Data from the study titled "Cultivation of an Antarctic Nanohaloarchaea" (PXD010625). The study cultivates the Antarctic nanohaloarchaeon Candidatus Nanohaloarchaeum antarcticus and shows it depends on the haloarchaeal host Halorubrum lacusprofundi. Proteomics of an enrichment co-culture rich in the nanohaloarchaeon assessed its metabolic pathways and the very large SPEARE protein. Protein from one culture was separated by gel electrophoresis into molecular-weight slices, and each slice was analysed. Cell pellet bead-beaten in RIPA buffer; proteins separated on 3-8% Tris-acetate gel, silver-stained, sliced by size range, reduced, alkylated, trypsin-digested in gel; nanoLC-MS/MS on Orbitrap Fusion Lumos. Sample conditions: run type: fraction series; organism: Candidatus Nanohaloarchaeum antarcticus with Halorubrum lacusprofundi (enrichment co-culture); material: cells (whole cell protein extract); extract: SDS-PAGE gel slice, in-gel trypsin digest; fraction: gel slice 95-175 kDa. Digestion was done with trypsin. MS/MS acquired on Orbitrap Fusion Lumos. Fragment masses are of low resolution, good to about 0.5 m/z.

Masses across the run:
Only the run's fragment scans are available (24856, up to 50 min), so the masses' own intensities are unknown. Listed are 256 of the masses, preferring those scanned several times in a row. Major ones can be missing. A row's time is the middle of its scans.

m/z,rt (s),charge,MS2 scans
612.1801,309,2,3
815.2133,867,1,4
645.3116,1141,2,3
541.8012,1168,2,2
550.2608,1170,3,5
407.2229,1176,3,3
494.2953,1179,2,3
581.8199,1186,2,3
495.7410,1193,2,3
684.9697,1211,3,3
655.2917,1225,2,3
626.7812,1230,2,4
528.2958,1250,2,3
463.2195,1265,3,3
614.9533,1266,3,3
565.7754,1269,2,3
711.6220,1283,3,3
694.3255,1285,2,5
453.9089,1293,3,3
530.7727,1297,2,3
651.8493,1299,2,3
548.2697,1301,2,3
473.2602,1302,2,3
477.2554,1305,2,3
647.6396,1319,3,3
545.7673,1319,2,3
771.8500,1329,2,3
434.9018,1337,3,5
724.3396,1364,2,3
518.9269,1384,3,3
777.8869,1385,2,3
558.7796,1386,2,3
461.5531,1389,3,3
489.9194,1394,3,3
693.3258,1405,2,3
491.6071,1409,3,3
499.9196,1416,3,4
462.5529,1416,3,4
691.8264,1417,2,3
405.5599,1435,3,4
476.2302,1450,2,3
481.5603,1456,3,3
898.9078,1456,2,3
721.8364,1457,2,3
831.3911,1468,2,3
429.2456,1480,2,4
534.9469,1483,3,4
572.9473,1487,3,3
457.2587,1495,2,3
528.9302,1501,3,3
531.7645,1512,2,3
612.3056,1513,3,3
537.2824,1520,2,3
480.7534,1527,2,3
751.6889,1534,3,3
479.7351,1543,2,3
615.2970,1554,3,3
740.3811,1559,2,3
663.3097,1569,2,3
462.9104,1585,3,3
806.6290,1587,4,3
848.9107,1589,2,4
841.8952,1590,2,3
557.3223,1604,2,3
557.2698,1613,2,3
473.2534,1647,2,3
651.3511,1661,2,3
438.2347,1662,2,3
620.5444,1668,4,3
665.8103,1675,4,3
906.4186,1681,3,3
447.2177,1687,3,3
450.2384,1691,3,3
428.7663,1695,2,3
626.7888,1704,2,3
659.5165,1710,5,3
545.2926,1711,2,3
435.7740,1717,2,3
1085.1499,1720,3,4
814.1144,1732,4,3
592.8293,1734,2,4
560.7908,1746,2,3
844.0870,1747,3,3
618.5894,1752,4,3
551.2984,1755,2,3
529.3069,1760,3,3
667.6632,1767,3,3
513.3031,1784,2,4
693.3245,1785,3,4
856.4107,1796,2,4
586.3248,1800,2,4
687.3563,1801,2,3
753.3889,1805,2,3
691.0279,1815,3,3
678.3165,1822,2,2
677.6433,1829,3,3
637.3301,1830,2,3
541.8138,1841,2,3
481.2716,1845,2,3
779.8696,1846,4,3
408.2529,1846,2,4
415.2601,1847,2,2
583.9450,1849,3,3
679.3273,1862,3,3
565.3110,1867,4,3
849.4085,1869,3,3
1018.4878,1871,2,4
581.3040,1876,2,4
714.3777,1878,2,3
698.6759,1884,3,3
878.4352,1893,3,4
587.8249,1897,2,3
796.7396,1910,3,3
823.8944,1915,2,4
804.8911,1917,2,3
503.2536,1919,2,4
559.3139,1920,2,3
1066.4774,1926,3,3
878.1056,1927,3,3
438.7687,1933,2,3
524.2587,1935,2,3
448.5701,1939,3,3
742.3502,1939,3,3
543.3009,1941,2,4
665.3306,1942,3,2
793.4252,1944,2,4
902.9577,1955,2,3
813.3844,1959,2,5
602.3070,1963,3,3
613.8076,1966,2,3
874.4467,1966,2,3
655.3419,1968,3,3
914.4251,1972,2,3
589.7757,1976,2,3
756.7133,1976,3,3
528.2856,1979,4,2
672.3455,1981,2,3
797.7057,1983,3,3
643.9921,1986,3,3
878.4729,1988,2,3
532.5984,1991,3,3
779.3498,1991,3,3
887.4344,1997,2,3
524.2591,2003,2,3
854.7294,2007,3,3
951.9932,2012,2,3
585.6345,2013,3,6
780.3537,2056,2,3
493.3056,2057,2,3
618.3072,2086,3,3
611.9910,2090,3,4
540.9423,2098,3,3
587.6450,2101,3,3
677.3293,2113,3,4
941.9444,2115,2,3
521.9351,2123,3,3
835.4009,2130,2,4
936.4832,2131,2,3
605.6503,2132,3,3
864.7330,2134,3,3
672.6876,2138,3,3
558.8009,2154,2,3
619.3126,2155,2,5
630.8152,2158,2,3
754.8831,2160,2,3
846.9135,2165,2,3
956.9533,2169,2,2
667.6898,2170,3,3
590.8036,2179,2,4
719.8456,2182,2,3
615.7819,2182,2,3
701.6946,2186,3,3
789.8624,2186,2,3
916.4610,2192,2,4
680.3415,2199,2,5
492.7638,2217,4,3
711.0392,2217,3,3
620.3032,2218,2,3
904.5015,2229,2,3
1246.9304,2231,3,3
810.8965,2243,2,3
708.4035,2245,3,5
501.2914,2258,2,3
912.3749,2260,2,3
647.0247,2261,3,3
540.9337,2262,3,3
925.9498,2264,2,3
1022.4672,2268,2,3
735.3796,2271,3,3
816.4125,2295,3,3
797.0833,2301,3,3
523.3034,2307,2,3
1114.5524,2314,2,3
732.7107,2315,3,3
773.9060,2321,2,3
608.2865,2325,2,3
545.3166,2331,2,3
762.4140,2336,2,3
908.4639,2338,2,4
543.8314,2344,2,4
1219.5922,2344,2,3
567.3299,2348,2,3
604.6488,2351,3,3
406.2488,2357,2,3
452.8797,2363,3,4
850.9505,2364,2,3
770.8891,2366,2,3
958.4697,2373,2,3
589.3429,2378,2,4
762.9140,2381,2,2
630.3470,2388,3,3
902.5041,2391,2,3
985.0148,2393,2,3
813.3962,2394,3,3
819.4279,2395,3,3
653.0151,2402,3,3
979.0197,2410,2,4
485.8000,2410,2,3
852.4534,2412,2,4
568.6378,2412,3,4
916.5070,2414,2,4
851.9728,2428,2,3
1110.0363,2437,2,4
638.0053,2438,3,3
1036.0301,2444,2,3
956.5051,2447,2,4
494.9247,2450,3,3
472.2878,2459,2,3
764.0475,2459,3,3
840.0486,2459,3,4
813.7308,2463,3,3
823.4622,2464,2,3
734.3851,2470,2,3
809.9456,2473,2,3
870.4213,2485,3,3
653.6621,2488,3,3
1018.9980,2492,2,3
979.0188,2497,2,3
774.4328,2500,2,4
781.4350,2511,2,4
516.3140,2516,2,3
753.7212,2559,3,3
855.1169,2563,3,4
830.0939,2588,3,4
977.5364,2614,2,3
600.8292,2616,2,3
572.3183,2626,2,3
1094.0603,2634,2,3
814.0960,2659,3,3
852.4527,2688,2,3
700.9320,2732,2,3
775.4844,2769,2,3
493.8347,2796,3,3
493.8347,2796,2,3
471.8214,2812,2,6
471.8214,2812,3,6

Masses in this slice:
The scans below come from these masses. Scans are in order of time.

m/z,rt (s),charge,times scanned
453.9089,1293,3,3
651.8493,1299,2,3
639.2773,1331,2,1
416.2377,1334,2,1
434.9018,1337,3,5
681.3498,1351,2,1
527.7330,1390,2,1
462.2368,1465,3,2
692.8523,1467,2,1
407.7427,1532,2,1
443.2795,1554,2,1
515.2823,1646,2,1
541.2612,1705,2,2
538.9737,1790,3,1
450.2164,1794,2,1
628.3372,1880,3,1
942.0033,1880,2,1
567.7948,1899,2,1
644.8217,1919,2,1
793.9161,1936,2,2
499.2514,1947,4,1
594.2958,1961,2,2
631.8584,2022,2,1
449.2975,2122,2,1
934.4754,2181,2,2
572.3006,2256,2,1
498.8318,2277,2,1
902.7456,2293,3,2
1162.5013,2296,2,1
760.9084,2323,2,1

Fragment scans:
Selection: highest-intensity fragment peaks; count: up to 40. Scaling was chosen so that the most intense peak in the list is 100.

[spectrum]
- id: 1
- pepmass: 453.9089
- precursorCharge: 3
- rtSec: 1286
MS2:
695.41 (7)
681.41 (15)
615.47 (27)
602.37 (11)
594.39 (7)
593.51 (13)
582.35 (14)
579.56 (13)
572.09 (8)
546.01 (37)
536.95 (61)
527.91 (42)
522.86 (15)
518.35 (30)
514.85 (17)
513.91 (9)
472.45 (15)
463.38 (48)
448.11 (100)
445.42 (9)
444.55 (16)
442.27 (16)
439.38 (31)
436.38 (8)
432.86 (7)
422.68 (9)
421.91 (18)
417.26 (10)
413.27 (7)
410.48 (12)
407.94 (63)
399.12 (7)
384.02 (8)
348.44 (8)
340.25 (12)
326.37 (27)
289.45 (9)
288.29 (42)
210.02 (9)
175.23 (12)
Annotated peaks: y1 +R = 175.23, y2 +I = 288.29, y3 +E = 417.26, y4 +T = 518.35, y5 +Y = 681.41, y7^3+ +H[+57.0215]T = 326.37, y9^2+ +GG = 546.01, b6^2+ = 340.25, b7^2+ +Y = 421.91, b8^2+ +T = 472.45, b9^2+ +E = 536.95, b10^2+ +I = 593.51, b8-H2O^2+ = 463.38, b9-H2O^2+ = 527.91, prec-H2O^3+ = 448.11
Best match: IRGGH[+57.0215]TYTEIR
How sure: moderate, 65%
Could also be: anything else (very weak, 35%)

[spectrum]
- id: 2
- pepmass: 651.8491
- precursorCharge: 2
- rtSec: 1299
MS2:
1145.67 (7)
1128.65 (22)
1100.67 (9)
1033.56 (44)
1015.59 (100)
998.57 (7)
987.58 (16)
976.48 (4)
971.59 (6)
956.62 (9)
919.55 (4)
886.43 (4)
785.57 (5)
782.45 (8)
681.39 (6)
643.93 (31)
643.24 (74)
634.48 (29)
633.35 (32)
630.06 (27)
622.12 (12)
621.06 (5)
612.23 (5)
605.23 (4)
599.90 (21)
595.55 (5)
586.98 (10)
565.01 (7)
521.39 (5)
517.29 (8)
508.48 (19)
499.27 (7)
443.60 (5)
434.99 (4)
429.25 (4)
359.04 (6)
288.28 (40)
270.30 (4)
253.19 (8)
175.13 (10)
Annotated peaks: y1 +R = 175.13, y2 +I = 288.28, y5 +YTE = 681.39, y6 +T = 782.45, y7 +H = 919.55, y8 +G = 976.48, y9 +G = 1033.56, y9^2+ = 517.29, y10^2+ +R = 595.55, b5 = 521.39, b7 +TY = 785.57, b8 +T = 886.43, b9 +E = 1015.59, b10 +I = 1128.65, b10^2+ = 565.01, b2-NH3 = 253.19, b6-NH3 = 605.23, b9-NH3 = 998.57, a9 = 987.58, a10 = 1100.67, b9^2+ or y9-H2O^2+ = 508.48, prec-H2O^2+ = 643.24
Best match: IRGGHTYTEIR
How sure: very strong, 99%

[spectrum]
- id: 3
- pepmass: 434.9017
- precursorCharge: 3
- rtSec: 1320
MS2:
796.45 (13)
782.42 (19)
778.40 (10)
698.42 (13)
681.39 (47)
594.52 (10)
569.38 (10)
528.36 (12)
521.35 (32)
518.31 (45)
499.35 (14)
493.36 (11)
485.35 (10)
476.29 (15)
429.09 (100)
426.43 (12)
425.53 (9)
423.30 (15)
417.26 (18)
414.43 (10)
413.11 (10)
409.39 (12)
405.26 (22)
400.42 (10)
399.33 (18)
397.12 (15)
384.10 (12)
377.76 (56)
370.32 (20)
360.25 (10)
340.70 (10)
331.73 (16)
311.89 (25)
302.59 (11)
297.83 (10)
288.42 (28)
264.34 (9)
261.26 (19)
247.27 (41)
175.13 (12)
Same neutral mass as scan 2, in a different charge state and at about the same time. The peaks in common include that scan's b5, y1, y5 and y6.
Annotated peaks: y1 +R = 175.13, y3 +EI = 417.26, y4 +T = 518.31, y5 +Y = 681.39, y6 +T = 782.42, b5 = 521.35, b5^2+ = 261.26, b6^2+ +T = 311.89, b9-H2O^2+ = 499.35, prec-H2O^3+ = 429.09
Best match: IRGGHTYTEIR
How sure: very strong, 99%

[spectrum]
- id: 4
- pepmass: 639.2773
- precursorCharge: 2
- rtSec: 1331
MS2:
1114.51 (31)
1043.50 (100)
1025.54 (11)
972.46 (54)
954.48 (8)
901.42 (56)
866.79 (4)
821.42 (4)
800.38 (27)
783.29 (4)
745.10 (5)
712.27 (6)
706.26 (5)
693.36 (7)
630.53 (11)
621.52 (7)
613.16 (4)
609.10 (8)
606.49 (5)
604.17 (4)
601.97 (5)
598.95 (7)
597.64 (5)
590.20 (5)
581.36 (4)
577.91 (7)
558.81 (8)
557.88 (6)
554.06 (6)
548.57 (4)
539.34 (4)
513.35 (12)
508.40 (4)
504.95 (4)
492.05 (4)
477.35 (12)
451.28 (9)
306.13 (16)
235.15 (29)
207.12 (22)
Annotated peaks: y4 = 477.35, y6 +C[+57.0215]Y = 800.38, y7 +T = 901.42, y7^2+ = 451.28, y8 +A = 972.46, y9 +A = 1043.50, y10 +A = 1114.51, y10^2+ = 557.88, b2 +YA = 235.15, b3 +A = 306.13, y8-H2O = 954.48, y9-H2O = 1025.54, y9-H2O^2+ = 513.35, a2 = 207.12, prec-H2O^2+ = 630.53
Best match: YAAATC[+57.0215]YNSEK
How sure: very strong, 99%

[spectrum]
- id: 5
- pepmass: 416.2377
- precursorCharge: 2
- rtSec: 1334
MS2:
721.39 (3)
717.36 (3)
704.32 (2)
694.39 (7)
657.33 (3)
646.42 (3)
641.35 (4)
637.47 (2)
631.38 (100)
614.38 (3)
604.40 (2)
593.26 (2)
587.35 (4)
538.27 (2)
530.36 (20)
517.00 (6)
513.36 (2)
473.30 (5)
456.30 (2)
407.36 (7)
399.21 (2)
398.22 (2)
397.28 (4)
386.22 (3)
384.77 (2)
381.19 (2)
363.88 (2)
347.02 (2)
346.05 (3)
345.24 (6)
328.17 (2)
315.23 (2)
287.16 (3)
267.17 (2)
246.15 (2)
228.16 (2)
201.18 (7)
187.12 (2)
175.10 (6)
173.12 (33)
Annotated peaks: y1 +R = 175.10, y2 +A = 246.15, y3 +V = 345.24, y4 +Q = 473.30, y5 +G = 530.36, y6 +T = 631.38, b2 +SI = 201.18, b7 = 657.33, y5-NH3 = 513.36, y6-NH3 = 614.38, a2 = 173.12, prec-H2O^2+ = 407.36
Best match: SITGQVAR
How sure: very strong, 98%

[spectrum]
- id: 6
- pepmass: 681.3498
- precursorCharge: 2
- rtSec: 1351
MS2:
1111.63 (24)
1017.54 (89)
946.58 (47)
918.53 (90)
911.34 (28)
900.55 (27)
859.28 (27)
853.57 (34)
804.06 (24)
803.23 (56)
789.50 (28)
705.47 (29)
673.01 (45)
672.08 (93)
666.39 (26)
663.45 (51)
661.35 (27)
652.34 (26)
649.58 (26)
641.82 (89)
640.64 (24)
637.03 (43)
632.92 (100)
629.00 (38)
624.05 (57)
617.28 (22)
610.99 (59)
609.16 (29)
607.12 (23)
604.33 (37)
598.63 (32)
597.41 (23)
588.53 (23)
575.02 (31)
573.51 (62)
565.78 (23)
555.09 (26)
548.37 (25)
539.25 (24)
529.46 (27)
Annotated peaks: y5 = 548.37, y6 +L = 661.35, y7 +Q = 789.50, y8 +E = 918.53, y9 +V = 1017.54, y11^2+ +TK = 624.05, y8-H2O = 900.55, y10^2+ or b5 = 573.51, prec-H2O^2+ = 672.08
Best match: DTKVEQLQSEGK
How sure: strong, 85%
Could also be: anything else (very weak, 15%)

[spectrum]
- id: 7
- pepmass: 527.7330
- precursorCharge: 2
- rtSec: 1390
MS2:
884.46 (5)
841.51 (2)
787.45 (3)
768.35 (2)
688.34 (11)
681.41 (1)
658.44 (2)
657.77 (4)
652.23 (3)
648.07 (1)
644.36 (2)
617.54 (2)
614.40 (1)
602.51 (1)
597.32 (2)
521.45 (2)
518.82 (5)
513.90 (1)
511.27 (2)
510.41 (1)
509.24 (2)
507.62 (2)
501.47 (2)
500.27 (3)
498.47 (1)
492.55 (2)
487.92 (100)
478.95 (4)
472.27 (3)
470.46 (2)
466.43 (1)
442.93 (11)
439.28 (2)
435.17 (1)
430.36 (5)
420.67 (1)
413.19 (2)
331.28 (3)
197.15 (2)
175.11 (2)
Annotated peaks: no ion series assigned
Best match: no peptide assigned

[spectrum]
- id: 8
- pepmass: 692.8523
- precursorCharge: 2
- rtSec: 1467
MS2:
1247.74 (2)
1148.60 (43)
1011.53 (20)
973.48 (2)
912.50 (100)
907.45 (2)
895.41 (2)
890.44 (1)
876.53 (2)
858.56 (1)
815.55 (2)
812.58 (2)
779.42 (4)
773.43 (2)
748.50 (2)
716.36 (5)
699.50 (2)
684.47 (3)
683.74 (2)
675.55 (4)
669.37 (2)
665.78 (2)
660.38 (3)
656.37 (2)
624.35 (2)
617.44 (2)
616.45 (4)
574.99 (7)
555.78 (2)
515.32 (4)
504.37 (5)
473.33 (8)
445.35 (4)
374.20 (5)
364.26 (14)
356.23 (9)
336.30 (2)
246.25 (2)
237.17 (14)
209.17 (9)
Annotated peaks: y2 +AR = 246.25, y4 +EE = 504.37, y6 +PD = 716.36, y8 +PV = 912.50, y9 +V = 1011.53, y10 +H = 1148.60, y10^2+ = 574.99, y11 +V = 1247.74, b2 +HV = 237.17, b3 +H = 374.20, b4 +V = 473.33, y8-NH3 = 895.41, b3-H2O = 356.23, b7-H2O = 748.50, a2 = 209.17, a4 = 445.35
Best match: HVHVPVPDEEAR
How sure: very strong, 99%

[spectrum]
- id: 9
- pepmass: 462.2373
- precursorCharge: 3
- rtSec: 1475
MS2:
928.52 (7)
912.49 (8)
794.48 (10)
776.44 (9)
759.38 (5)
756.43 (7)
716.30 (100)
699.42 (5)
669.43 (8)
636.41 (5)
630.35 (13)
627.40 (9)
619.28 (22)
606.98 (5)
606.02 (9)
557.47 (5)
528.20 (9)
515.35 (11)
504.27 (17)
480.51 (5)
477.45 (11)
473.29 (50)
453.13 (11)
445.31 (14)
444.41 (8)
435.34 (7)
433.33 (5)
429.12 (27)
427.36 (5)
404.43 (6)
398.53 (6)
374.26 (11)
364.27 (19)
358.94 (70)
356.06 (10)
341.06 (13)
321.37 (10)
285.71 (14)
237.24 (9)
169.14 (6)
The same neutral mass as scan 8, at another charge and at about the same time. Recurring here: that scan's b3, b4, y4, y6 and y8.
Annotated peaks: y4 = 504.27, y5 +D = 619.28, y6 +P = 716.30, y6^2+ = 358.94, y8 +PV = 912.49, b3 +HVH = 374.26, b4 +V = 473.29, b5^2+ +P = 285.71, b6 +V = 669.43, b11^2+ = 606.02, y6-NH3 = 699.42, a4 = 445.31, b2 or b4^2+ = 237.24
Best match: HVHVPVPDEEAR
How sure: very strong, 99%

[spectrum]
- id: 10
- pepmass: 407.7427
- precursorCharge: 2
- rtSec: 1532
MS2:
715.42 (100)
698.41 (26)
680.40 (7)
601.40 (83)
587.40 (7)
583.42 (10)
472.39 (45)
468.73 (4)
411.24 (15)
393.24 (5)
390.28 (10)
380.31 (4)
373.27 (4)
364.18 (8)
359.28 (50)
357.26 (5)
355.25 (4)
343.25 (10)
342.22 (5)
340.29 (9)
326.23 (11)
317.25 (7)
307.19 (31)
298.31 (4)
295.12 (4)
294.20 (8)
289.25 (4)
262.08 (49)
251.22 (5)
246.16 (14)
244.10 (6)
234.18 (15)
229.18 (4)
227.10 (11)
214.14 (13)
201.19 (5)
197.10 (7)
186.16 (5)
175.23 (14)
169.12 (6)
Annotated peaks: y1 +R = 175.23, y2 +A = 246.16, y3 +I = 359.28, y4 +L = 472.39, y5 +E = 601.40, y6 +N = 715.42, b2 +VN = 214.14, b3 +E = 343.25, y2-NH3 = 229.18, y3-NH3 = 342.22, y5-H2O = 583.42, y6-NH3 = 698.41, b2-NH3 = 197.10, b3-NH3 = 326.23, a2 = 186.16
Best match: VNELIAR
How sure: very strong, 99%

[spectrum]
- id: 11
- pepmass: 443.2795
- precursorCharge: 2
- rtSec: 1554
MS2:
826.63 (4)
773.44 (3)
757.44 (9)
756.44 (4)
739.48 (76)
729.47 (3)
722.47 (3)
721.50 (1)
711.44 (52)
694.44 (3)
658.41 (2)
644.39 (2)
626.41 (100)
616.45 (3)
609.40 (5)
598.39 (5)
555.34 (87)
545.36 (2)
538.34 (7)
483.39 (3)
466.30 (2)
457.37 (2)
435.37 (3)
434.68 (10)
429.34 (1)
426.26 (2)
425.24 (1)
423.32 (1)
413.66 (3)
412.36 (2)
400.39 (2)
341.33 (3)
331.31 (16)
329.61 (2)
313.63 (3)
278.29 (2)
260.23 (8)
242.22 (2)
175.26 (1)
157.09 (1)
Annotated peaks: y2 +LK = 260.23, y3 +A = 331.31, y6 +AVD = 616.45, y7 +L = 729.47, b3 +RLA = 341.33, b5 +VD = 555.34, b6 +A = 626.41, b7 +L = 739.48, b5-NH3 = 538.34, b6-NH3 = 609.40, b7-H2O = 721.50, b7-NH3 = 722.47, a4 = 412.36, a7 or y7-H2O = 711.44
Best match: RLAVDALK
How sure: very strong, 99%

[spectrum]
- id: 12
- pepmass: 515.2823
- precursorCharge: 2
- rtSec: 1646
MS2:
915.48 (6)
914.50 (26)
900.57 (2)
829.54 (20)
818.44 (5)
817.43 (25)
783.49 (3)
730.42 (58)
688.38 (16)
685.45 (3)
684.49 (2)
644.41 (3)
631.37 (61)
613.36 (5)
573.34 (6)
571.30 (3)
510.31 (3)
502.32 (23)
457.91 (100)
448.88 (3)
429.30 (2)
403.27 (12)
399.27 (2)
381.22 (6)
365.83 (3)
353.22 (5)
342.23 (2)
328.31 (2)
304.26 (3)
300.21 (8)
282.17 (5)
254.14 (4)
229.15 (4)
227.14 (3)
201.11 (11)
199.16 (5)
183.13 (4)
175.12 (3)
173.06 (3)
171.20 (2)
Annotated peaks: y1 +R = 175.12, y2 +E = 304.26, y3 +V = 403.27, y4 +V = 502.32, y5 +E = 631.37, y6 +V = 730.42, y6^2+ = 365.83, y7 +V = 829.54, y8 +A = 900.57, b2 +EA = 201.11, b3 +V = 300.21, b4 +V = 399.27, y5-H2O = 613.36, b2-H2O = 183.13, b3-H2O = 282.17, b4-H2O = 381.22, b5-H2O = 510.31, a2 = 173.06
Best match: EAVVEVVER
How sure: very strong, 99%

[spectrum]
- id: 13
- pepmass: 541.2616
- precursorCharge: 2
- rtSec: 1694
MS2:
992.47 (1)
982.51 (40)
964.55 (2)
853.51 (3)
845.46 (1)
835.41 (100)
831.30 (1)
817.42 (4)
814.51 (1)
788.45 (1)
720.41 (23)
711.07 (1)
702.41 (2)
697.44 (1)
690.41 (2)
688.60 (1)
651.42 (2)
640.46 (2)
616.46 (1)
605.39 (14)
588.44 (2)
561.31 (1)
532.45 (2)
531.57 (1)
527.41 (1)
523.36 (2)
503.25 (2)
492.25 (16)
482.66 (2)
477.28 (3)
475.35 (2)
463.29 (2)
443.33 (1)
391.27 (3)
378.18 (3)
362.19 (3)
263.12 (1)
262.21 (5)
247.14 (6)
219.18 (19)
Annotated peaks: y2 +SR = 262.21, y3 +E = 391.27, y4 +T = 492.25, y5 +L = 605.39, y6 +D = 720.41, y7 +D = 835.41, y8 +F = 982.51, b2 +VF = 247.14, b3 +D = 362.19, b4 +D = 477.28, y6-H2O = 702.41, y7-H2O = 817.42, y8-H2O = 964.55, a2 = 219.18, prec-H2O^2+ = 532.45
Best match: VFDDLTESR
How sure: very strong, 99%

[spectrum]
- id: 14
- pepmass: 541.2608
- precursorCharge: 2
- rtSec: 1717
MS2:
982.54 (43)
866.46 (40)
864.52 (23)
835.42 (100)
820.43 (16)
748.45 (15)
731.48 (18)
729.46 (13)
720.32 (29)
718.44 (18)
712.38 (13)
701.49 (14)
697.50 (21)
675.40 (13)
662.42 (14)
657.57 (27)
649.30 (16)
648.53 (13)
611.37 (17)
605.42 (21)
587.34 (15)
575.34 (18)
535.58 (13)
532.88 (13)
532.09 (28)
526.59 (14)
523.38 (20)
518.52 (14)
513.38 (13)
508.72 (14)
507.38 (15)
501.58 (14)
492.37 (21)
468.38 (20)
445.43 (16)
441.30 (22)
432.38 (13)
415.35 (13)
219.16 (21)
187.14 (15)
The same precursor as scan 13 and at about the same time. The peaks in common include that scan's y4, y5, y6, y7 and y8.
Annotated peaks: y4 = 492.37, y5 +L = 605.42, y6 +D = 720.32, y7 +D = 835.42, y8 +F = 982.54, b7 = 820.43, y5-H2O = 587.34, a2 = 219.16
Best match: VFDDLTESR
How sure: very strong, 99%

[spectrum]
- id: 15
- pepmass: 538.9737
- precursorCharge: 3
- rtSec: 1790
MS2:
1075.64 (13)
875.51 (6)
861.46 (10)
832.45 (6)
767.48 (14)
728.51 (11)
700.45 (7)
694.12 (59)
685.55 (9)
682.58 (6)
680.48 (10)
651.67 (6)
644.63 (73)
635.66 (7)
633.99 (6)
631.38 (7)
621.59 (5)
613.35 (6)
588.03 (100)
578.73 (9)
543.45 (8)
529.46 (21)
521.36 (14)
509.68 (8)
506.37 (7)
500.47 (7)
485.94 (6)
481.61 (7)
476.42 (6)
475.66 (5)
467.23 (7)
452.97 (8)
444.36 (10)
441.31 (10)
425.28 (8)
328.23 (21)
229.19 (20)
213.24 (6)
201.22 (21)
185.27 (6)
Annotated peaks: y4 = 444.36, y5 +V = 543.45, y6 +H = 680.48, y7 +S = 767.48, y8^2+ +H = 452.97, y11 +GGG = 1075.64, y12^2+ +V = 588.03, y13^2+ +L = 644.63, y14^2+ +V = 694.12, b2 +DI = 229.19, b3 +V = 328.23, b4 +L = 441.31, y11-H2O^2+ = 529.46, a2 = 201.22
Best match: DIVLVGGGHSHVGVLR
How sure: very strong, 99%

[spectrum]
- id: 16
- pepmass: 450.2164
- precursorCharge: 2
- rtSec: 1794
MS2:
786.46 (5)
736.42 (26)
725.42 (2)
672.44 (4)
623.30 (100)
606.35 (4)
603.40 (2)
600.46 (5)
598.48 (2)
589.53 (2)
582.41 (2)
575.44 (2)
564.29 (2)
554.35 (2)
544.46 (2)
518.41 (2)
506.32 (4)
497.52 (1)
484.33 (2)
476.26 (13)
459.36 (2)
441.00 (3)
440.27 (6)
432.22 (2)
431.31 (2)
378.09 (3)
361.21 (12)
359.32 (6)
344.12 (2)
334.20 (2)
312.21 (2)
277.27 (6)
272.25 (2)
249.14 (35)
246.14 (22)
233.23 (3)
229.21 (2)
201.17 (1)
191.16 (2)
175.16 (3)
Annotated peaks: y1 +R = 175.16, y2 +A = 246.14, y3 +D = 361.21, y4 +D = 476.26, y5 +F = 623.30, y6 +L = 736.42, b2 +YL = 277.27, y4-NH3 = 459.36, y5-NH3 = 606.35, a2 = 249.14
Best match: YLFDDAR
How sure: very strong, 98%

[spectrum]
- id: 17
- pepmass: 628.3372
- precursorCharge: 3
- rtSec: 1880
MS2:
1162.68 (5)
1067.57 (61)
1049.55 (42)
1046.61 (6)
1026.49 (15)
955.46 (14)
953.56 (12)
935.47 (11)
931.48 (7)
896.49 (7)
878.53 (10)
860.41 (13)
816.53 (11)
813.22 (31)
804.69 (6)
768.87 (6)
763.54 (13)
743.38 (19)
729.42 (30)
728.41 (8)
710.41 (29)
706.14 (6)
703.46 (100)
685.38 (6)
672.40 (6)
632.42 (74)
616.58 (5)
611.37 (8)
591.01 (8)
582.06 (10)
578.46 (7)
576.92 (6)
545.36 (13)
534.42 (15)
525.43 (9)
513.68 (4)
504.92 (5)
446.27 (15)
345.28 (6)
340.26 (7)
Annotated peaks: y3 +GLR = 345.28, y4 +T = 446.27, y5 +V = 545.36, y6 +S = 632.42, y7 +A = 703.46, y8 +I = 816.53, y12^2+ = 578.46, y14^2+ +RV = 706.14, y15^2+ +D = 763.54, y16^2+ +V = 813.22, b6 = 728.41, b8 +PA = 896.49, b9 +G = 953.56, b10 +N = 1067.57, b10^2+ = 534.42, b11^2+ +I = 591.01, y7-H2O = 685.38, b3-H2O = 340.26, b5-H2O = 611.37, b8-H2O = 878.53, b9-H2O = 935.47, b10-H2O = 1049.55, b10-H2O^2+ = 525.43, b11-H2O = 1162.68, b11-H2O^2+ = 582.06, b6-H2O or b14-H2O^2+ = 710.41
Best match: EEVDRVPAGNIASVTGLR
How sure: very strong, 99%

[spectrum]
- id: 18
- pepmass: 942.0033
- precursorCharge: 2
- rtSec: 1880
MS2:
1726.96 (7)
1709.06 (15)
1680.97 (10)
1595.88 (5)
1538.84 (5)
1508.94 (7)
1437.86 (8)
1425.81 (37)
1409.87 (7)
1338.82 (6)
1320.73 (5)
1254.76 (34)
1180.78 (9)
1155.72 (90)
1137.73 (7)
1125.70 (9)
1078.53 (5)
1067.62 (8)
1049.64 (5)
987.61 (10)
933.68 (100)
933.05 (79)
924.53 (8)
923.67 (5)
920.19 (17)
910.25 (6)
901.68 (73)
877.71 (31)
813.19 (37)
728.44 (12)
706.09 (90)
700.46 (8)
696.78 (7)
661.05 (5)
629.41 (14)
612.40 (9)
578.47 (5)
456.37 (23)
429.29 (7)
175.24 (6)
The same neutral mass as scan 17, at another charge and at about the same time. Recurring here: scan 17's b6, b10, y12^2+, y14^2+ and y16^2+.
Annotated peaks: y1 +R = 175.24, y10 = 987.61, y12 +PA = 1155.72, y12^2+ = 578.47, y13 +V = 1254.76, y14^2+ +R = 706.09, y16^2+ +VD = 813.19, y17^2+ +E = 877.71, b5 = 629.41, b6 +V = 728.44, b10 = 1067.62, b11 +I = 1180.78, b13 +AS = 1338.82, b14 +V = 1437.86, b15 +T = 1538.84, b16 +G = 1595.88, b17 +L = 1709.06, y4-NH3 = 429.29, y12-H2O = 1137.73, y15-NH3 = 1508.94, b5-NH3 = 612.40, b10-H2O = 1049.64, b13-H2O = 1320.73, b13-H2O^2+ = 661.05, a6 = 700.46, a14 = 1409.87, a17 = 1680.97, prec-H2O^2+ = 933.05
Best match: EEVDRVPAGNIASVTGLR
How sure: very strong, 99%

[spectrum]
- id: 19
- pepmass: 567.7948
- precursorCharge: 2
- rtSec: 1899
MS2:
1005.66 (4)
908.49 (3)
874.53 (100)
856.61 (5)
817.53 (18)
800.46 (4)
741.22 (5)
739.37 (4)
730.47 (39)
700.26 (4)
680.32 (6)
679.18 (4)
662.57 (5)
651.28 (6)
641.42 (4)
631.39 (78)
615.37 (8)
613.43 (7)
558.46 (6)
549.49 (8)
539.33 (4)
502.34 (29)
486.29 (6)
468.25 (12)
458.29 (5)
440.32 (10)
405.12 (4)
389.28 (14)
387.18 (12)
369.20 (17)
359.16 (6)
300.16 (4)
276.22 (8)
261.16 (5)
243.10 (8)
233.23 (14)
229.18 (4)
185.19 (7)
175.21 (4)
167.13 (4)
Annotated peaks: y1 +R = 175.21, y2 +T = 276.22, y3 +L = 389.28, y4 +L = 502.34, y5 +E = 631.39, y6 +V = 730.47, y7 +S = 817.53, y8 +G = 874.53, y9 +M = 1005.66, b2 +EM = 261.16, b4 +GS = 405.12, y5-H2O = 613.43, y7-NH3 = 800.46, y8-H2O = 856.61, b2-H2O = 243.10, b3-H2O = 300.16, b4-H2O = 387.18, b5-H2O = 486.29, b6-H2O = 615.37, a2 = 233.23
Best match: EMGSVELLTR
How sure: very strong, 99%

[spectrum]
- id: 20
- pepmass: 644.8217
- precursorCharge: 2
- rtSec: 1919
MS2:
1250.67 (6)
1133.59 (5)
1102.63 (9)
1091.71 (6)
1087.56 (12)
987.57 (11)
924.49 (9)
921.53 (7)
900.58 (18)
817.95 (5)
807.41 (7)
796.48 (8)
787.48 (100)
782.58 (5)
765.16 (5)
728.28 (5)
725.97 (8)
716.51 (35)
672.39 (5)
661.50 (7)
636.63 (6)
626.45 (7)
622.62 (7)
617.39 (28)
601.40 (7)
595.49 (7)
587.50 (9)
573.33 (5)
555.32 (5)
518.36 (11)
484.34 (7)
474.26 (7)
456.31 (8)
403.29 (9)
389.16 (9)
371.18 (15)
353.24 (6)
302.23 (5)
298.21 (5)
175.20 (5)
Annotated peaks: y1 +R = 175.20, y3 +LD = 403.29, y4 +D = 518.36, y5 +V = 617.39, y6 +V = 716.51, y7 +A = 787.48, y8 +I = 900.58, y9 +S = 987.57, y10 +D = 1102.63, b3 +ADD = 302.23, b4 +S = 389.16, b6 +IA = 573.33, b7 +V = 672.39, b4-H2O = 371.18, b5-H2O = 484.34, b6-H2O = 555.32, a5 = 474.26
Best match: ADDSIAVVDLDR
How sure: very strong, 99%

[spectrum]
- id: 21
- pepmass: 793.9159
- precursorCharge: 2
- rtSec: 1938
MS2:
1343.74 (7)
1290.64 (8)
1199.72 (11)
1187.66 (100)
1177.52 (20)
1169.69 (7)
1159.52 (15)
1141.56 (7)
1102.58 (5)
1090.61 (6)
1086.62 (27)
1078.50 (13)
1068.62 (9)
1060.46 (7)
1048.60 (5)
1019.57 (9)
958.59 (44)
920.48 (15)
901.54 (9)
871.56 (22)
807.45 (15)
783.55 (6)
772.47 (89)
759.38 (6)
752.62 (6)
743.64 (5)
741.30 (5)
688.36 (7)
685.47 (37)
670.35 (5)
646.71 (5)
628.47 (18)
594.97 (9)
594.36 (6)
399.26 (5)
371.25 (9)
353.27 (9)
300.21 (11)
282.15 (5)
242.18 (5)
Annotated peaks: no ion series assigned
Best match: no peptide assigned

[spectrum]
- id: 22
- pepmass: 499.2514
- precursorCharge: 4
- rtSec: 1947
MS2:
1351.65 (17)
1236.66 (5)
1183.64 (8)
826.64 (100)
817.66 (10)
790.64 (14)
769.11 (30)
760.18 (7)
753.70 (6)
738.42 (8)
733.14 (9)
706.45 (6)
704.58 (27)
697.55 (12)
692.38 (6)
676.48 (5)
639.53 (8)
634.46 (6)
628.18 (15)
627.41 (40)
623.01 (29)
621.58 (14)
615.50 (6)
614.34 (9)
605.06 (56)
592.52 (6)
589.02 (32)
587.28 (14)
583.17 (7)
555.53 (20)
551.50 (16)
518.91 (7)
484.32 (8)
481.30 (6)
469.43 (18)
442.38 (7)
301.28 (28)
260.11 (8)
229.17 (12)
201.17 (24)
Annotated peaks: y3 +PGK = 301.28, y5 +PA = 469.43, y9^2+ = 518.91, y10^2+ +H = 587.28, y11^2+ +A = 623.01, y12^2+ +Y = 704.58, y13^2+ +E = 769.11, y14^2+ +D = 826.64, y14^3+ = 551.50, y15^3+ +L = 589.02, y16^3+ +D = 627.41, b2 +ID = 229.17, y13-H2O^2+ = 760.18, y14-H2O^2+ = 817.66, a2 = 201.17
Best match: IDLDEYAHRFTYPAPGK at M+1
How sure: very strong, 99%

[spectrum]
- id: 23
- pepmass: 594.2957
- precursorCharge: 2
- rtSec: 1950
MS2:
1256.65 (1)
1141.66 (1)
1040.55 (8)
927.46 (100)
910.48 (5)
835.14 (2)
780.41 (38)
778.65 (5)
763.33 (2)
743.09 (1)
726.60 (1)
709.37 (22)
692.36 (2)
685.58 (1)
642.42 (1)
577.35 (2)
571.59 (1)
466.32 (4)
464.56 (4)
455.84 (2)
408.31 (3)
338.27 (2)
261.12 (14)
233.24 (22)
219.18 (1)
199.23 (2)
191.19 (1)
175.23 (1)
Annotated peaks: y1 +R = 175.23, y2 +Y = 338.27, y3 +Q = 466.32, y5 +NE = 709.37, y6 +A = 780.41, y7 +F = 927.46, y7^2+ = 464.56, y8 +L = 1040.55, b2 +FL = 261.12, b3 +F = 408.31, y4-H2O = 577.35, y7-NH3 = 910.48, a2 = 233.24
Best match: FLFANEQYR
How sure: very strong, 99%

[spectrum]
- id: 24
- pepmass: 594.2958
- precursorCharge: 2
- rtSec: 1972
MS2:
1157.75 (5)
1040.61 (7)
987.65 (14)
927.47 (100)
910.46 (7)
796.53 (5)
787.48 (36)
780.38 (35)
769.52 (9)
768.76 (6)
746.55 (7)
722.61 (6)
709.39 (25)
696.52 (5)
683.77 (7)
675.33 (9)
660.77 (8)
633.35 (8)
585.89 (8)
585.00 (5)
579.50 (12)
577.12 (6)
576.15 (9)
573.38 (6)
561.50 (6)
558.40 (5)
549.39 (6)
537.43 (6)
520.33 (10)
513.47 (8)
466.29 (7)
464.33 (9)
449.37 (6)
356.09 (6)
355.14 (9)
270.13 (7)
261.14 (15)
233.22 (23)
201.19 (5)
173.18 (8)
The same precursor as scan 23 and at about the same time. Recurring here: that scan's b2, y3, y5, y6, y7, y7^2+ and y8.
Annotated peaks: y3 +QYR = 466.29, y5 +NE = 709.39, y5^2+ = 355.14, y6 +A = 780.38, y7 +F = 927.47, y7^2+ = 464.33, y8 +L = 1040.61, b2 +FL = 261.14, y3-NH3 = 449.37, y7-NH3 = 910.46, a2 = 233.22
Best match: FLFANEQYR
How sure: very strong, 99%

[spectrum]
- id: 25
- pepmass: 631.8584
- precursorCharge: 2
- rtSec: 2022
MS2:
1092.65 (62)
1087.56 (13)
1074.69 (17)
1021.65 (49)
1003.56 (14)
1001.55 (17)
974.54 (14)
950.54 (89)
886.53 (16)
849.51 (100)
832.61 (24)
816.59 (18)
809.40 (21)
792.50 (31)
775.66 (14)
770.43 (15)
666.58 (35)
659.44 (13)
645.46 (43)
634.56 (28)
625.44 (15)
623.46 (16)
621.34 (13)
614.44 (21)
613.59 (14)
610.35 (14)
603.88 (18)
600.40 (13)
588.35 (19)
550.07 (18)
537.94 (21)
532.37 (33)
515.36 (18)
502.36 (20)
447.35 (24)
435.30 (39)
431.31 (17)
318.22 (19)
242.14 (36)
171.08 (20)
Annotated peaks: y3 +NGK = 318.22, y4 +I = 431.31, y5 +T = 532.37, y6 +I = 645.46, y7 +F = 792.50, y8 +G = 849.51, y9 +T = 950.54, y10 +A = 1021.65, y11 +A = 1092.65, b2 +GI = 171.08, b3 +A = 242.14, y5-NH3 = 515.36, y10-H2O = 1003.56, y10-H2O^2+ = 502.36, y11-H2O = 1074.69, b7-H2O = 600.40
Best match: GIAATGFITINGK
How sure: very strong, 99%

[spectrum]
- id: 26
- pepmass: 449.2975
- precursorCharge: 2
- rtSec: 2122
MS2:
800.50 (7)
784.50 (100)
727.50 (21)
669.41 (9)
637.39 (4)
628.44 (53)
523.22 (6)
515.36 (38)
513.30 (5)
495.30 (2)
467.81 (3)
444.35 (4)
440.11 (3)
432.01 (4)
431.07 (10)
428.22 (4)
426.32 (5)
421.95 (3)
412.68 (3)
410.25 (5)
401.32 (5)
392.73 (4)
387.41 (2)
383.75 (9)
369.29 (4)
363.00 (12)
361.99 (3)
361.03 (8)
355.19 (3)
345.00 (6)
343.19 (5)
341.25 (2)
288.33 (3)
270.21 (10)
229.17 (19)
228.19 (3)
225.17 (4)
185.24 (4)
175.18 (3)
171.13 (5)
Annotated peaks: y1 +R = 175.18, y2 +L = 288.33, y3 +I = 401.32, y4 +N = 515.36, y5 +I = 628.44, y6 +V = 727.50, y7 +G = 784.50, b2 +IG = 171.13, b3 +V = 270.21
Best match: IGVINILR
How sure: very strong, 99%

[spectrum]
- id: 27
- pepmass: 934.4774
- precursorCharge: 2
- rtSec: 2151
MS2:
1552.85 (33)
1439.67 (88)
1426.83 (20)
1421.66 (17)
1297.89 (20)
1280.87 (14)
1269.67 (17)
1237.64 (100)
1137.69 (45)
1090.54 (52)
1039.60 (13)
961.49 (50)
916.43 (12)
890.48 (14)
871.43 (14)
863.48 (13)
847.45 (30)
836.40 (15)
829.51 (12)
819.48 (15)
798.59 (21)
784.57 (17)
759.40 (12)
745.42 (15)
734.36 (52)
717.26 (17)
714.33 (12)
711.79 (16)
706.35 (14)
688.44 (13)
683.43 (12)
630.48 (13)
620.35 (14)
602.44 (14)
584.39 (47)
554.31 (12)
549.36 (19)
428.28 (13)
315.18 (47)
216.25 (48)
Annotated peaks: y5 = 584.39, y6 +V = 683.43, y7 +D = 798.59, y10 +PLE = 1137.69, y11 +C[+57.0215] = 1297.89, y12 +E = 1426.83, y11-NH3 = 1280.87, a4 = 315.18, y12^2+ or b7-NH3 = 714.33
Best match: GDLGVEC[+57.0215]PLEDVPVIQK
How sure: strong, 90%

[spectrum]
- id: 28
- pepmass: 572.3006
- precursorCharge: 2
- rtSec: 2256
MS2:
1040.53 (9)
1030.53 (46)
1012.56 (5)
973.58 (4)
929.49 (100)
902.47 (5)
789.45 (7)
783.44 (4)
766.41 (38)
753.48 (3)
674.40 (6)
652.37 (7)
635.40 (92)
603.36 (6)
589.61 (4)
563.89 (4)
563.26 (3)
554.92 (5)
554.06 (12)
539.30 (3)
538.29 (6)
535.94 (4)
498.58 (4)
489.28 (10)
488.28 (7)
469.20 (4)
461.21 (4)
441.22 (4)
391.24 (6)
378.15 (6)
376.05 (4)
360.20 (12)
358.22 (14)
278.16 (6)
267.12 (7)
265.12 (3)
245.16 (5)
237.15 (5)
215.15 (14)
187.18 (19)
Annotated peaks: y2 +MK = 278.16, y3 +I = 391.24, y4 +F = 538.29, y5 +P = 635.40, y6 +M = 766.41, y7 +Y = 929.49, y8 +T = 1030.53, b2 +LT = 215.15, b3 +Y = 378.15, b6 +MPF = 753.48, y8-H2O = 1012.56, b3-H2O = 360.20, a2 = 187.18, prec-H2O^2+ = 563.26
Best match: LTYMPFIMK
How sure: very strong, 99%

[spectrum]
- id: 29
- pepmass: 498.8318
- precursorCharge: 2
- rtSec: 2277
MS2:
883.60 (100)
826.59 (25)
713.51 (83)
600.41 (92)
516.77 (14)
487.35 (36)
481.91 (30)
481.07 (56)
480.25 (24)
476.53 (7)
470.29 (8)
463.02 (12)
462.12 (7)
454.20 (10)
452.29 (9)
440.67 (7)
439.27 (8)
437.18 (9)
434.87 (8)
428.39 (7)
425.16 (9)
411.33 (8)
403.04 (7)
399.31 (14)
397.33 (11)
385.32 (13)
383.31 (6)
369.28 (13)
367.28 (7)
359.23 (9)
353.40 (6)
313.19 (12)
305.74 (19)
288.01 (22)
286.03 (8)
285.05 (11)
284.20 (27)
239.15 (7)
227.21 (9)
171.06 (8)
Annotated peaks: y3 +ALR = 359.23, y4 +Q = 487.35, y5 +L = 600.41, y6 +L = 713.51, y7 +L = 826.59, y8 +G = 883.60, b2 +IG = 171.06, b3 +L = 284.20, b4 +L = 397.33, y4-NH3 = 470.29, a4 = 369.28
Best match: IGLLLQALR
How sure: very strong, 99%

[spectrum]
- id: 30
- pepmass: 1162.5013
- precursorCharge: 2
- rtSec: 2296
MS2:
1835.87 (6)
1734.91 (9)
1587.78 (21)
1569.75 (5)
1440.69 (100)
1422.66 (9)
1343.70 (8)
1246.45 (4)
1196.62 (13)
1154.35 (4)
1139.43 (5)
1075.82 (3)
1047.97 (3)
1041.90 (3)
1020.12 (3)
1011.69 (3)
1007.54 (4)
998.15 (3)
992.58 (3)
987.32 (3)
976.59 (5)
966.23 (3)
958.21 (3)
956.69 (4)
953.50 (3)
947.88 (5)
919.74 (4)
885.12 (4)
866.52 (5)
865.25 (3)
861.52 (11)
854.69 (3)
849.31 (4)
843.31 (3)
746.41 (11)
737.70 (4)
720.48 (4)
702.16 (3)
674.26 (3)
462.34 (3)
Annotated peaks: y4 = 462.34, y7 +NGI = 746.41, y8 +D = 861.52, y9 +D = 976.59, y11 +GY = 1196.62, y12 +F = 1343.70, y13 +P = 1440.69, y14 +F = 1587.78, y15 +F = 1734.91, y16 +T = 1835.87, y18^2+ +GE = 1011.69, y13-H2O = 1422.66, y14-H2O = 1569.75, b7-NH3 = 720.48, b8-H2O = 866.52, a9 = 953.50
Best match: MNGGETFFPFGYDDNGIASER
How sure: very strong, 99%

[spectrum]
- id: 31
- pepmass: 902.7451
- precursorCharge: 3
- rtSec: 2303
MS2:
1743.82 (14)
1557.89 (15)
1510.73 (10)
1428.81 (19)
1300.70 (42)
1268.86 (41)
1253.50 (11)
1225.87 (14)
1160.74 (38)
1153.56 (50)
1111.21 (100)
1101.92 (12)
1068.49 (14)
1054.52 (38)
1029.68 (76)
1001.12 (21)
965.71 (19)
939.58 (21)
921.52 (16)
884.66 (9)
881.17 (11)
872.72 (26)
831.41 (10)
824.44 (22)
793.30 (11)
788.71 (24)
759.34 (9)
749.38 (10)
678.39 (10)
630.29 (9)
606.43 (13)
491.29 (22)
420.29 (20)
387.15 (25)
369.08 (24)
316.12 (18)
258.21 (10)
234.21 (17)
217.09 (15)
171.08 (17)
Annotated peaks: y2 +SK = 234.21, y3 +W = 420.29, y4 +A = 491.29, y5 +D = 606.43, y7 +FA = 824.44, y8 +D = 939.58, y9 +D = 1054.52, y10 +V = 1153.56, y11 +F = 1300.70, y12 +K = 1428.81, y13 +E = 1557.89, y15 +GE = 1743.82, y15^2+ = 872.72, y17^2+ +AD = 965.71, y18^2+ +A = 1001.12, y19^2+ +G = 1029.68, y20^2+ +Y = 1111.21, y21^2+ +V = 1160.74, y23^2+ +SE = 1268.86, b2 +AV = 171.08, b3 +S = 258.21, b4 +E = 387.15, b17^2+ = 884.66, y2-NH3 = 217.09, b8-H2O = 759.34, b9-NH3 = 831.41, a7 = 678.39, a8 = 749.38
Best match: AVSEVYGAADGEEKFVDDFADAWSK
How sure: very strong, 99%

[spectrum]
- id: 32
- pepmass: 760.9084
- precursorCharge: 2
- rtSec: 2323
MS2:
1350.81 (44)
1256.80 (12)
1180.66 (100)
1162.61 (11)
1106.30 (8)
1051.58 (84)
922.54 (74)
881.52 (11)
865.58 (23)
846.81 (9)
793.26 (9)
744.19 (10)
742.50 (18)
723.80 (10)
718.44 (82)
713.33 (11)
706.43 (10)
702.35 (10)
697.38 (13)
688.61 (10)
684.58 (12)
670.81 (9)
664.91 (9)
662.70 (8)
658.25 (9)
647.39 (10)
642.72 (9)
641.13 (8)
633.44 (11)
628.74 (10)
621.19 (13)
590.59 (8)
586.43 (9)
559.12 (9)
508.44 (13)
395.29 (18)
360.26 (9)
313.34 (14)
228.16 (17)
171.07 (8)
Annotated peaks: y3 +GYR = 395.29, y4 +I = 508.44, y6 +PL = 718.44, y7 +F = 865.58, y8 +G = 922.54, y9 +E = 1051.58, y10 +E = 1180.66, y11^2+ +L = 647.39, y12 +G = 1350.81, b2 +AV = 171.07, b3 +G = 228.16, y10-H2O = 1162.61, a4 = 313.34
Best match: AVGLEEGFPLIGYR
How sure: very strong, 99%

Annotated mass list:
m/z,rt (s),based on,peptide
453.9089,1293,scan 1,IRGGH[+57.0215]TYTEIR (uncertain)
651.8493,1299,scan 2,IRGGHTYTEIR
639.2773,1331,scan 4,YAAATC[+57.0215]YNSEK
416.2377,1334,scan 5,SITGQVAR
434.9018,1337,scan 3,IRGGHTYTEIR
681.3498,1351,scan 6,DTKVEQLQSEGK
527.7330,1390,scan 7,not assigned
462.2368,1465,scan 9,HVHVPVPDEEAR
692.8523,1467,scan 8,HVHVPVPDEEAR
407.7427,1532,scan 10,VNELIAR
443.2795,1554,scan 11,RLAVDALK
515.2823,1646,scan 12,EAVVEVVER
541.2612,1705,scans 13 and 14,VFDDLTESR
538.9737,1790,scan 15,DIVLVGGGHSHVGVLR
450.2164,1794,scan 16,YLFDDAR
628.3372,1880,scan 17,EEVDRVPAGNIASVTGLR
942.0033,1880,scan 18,EEVDRVPAGNIASVTGLR
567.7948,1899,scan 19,EMGSVELLTR
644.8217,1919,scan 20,ADDSIAVVDLDR
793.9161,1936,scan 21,not assigned
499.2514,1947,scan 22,IDLDEYAHRFTYPAPGK at M+1
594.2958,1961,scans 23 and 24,FLFANEQYR
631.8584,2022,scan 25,GIAATGFITINGK
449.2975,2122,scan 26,IGVINILR
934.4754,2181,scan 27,GDLGVEC[+57.0215]PLEDVPVIQK
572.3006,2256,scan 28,LTYMPFIMK
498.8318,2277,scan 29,IGLLLQALR
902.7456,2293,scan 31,AVSEVYGAADGEEKFVDDFADAWSK
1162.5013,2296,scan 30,MNGGETFFPFGYDDNGIASER
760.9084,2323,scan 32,AVGLEEGFPLIGYR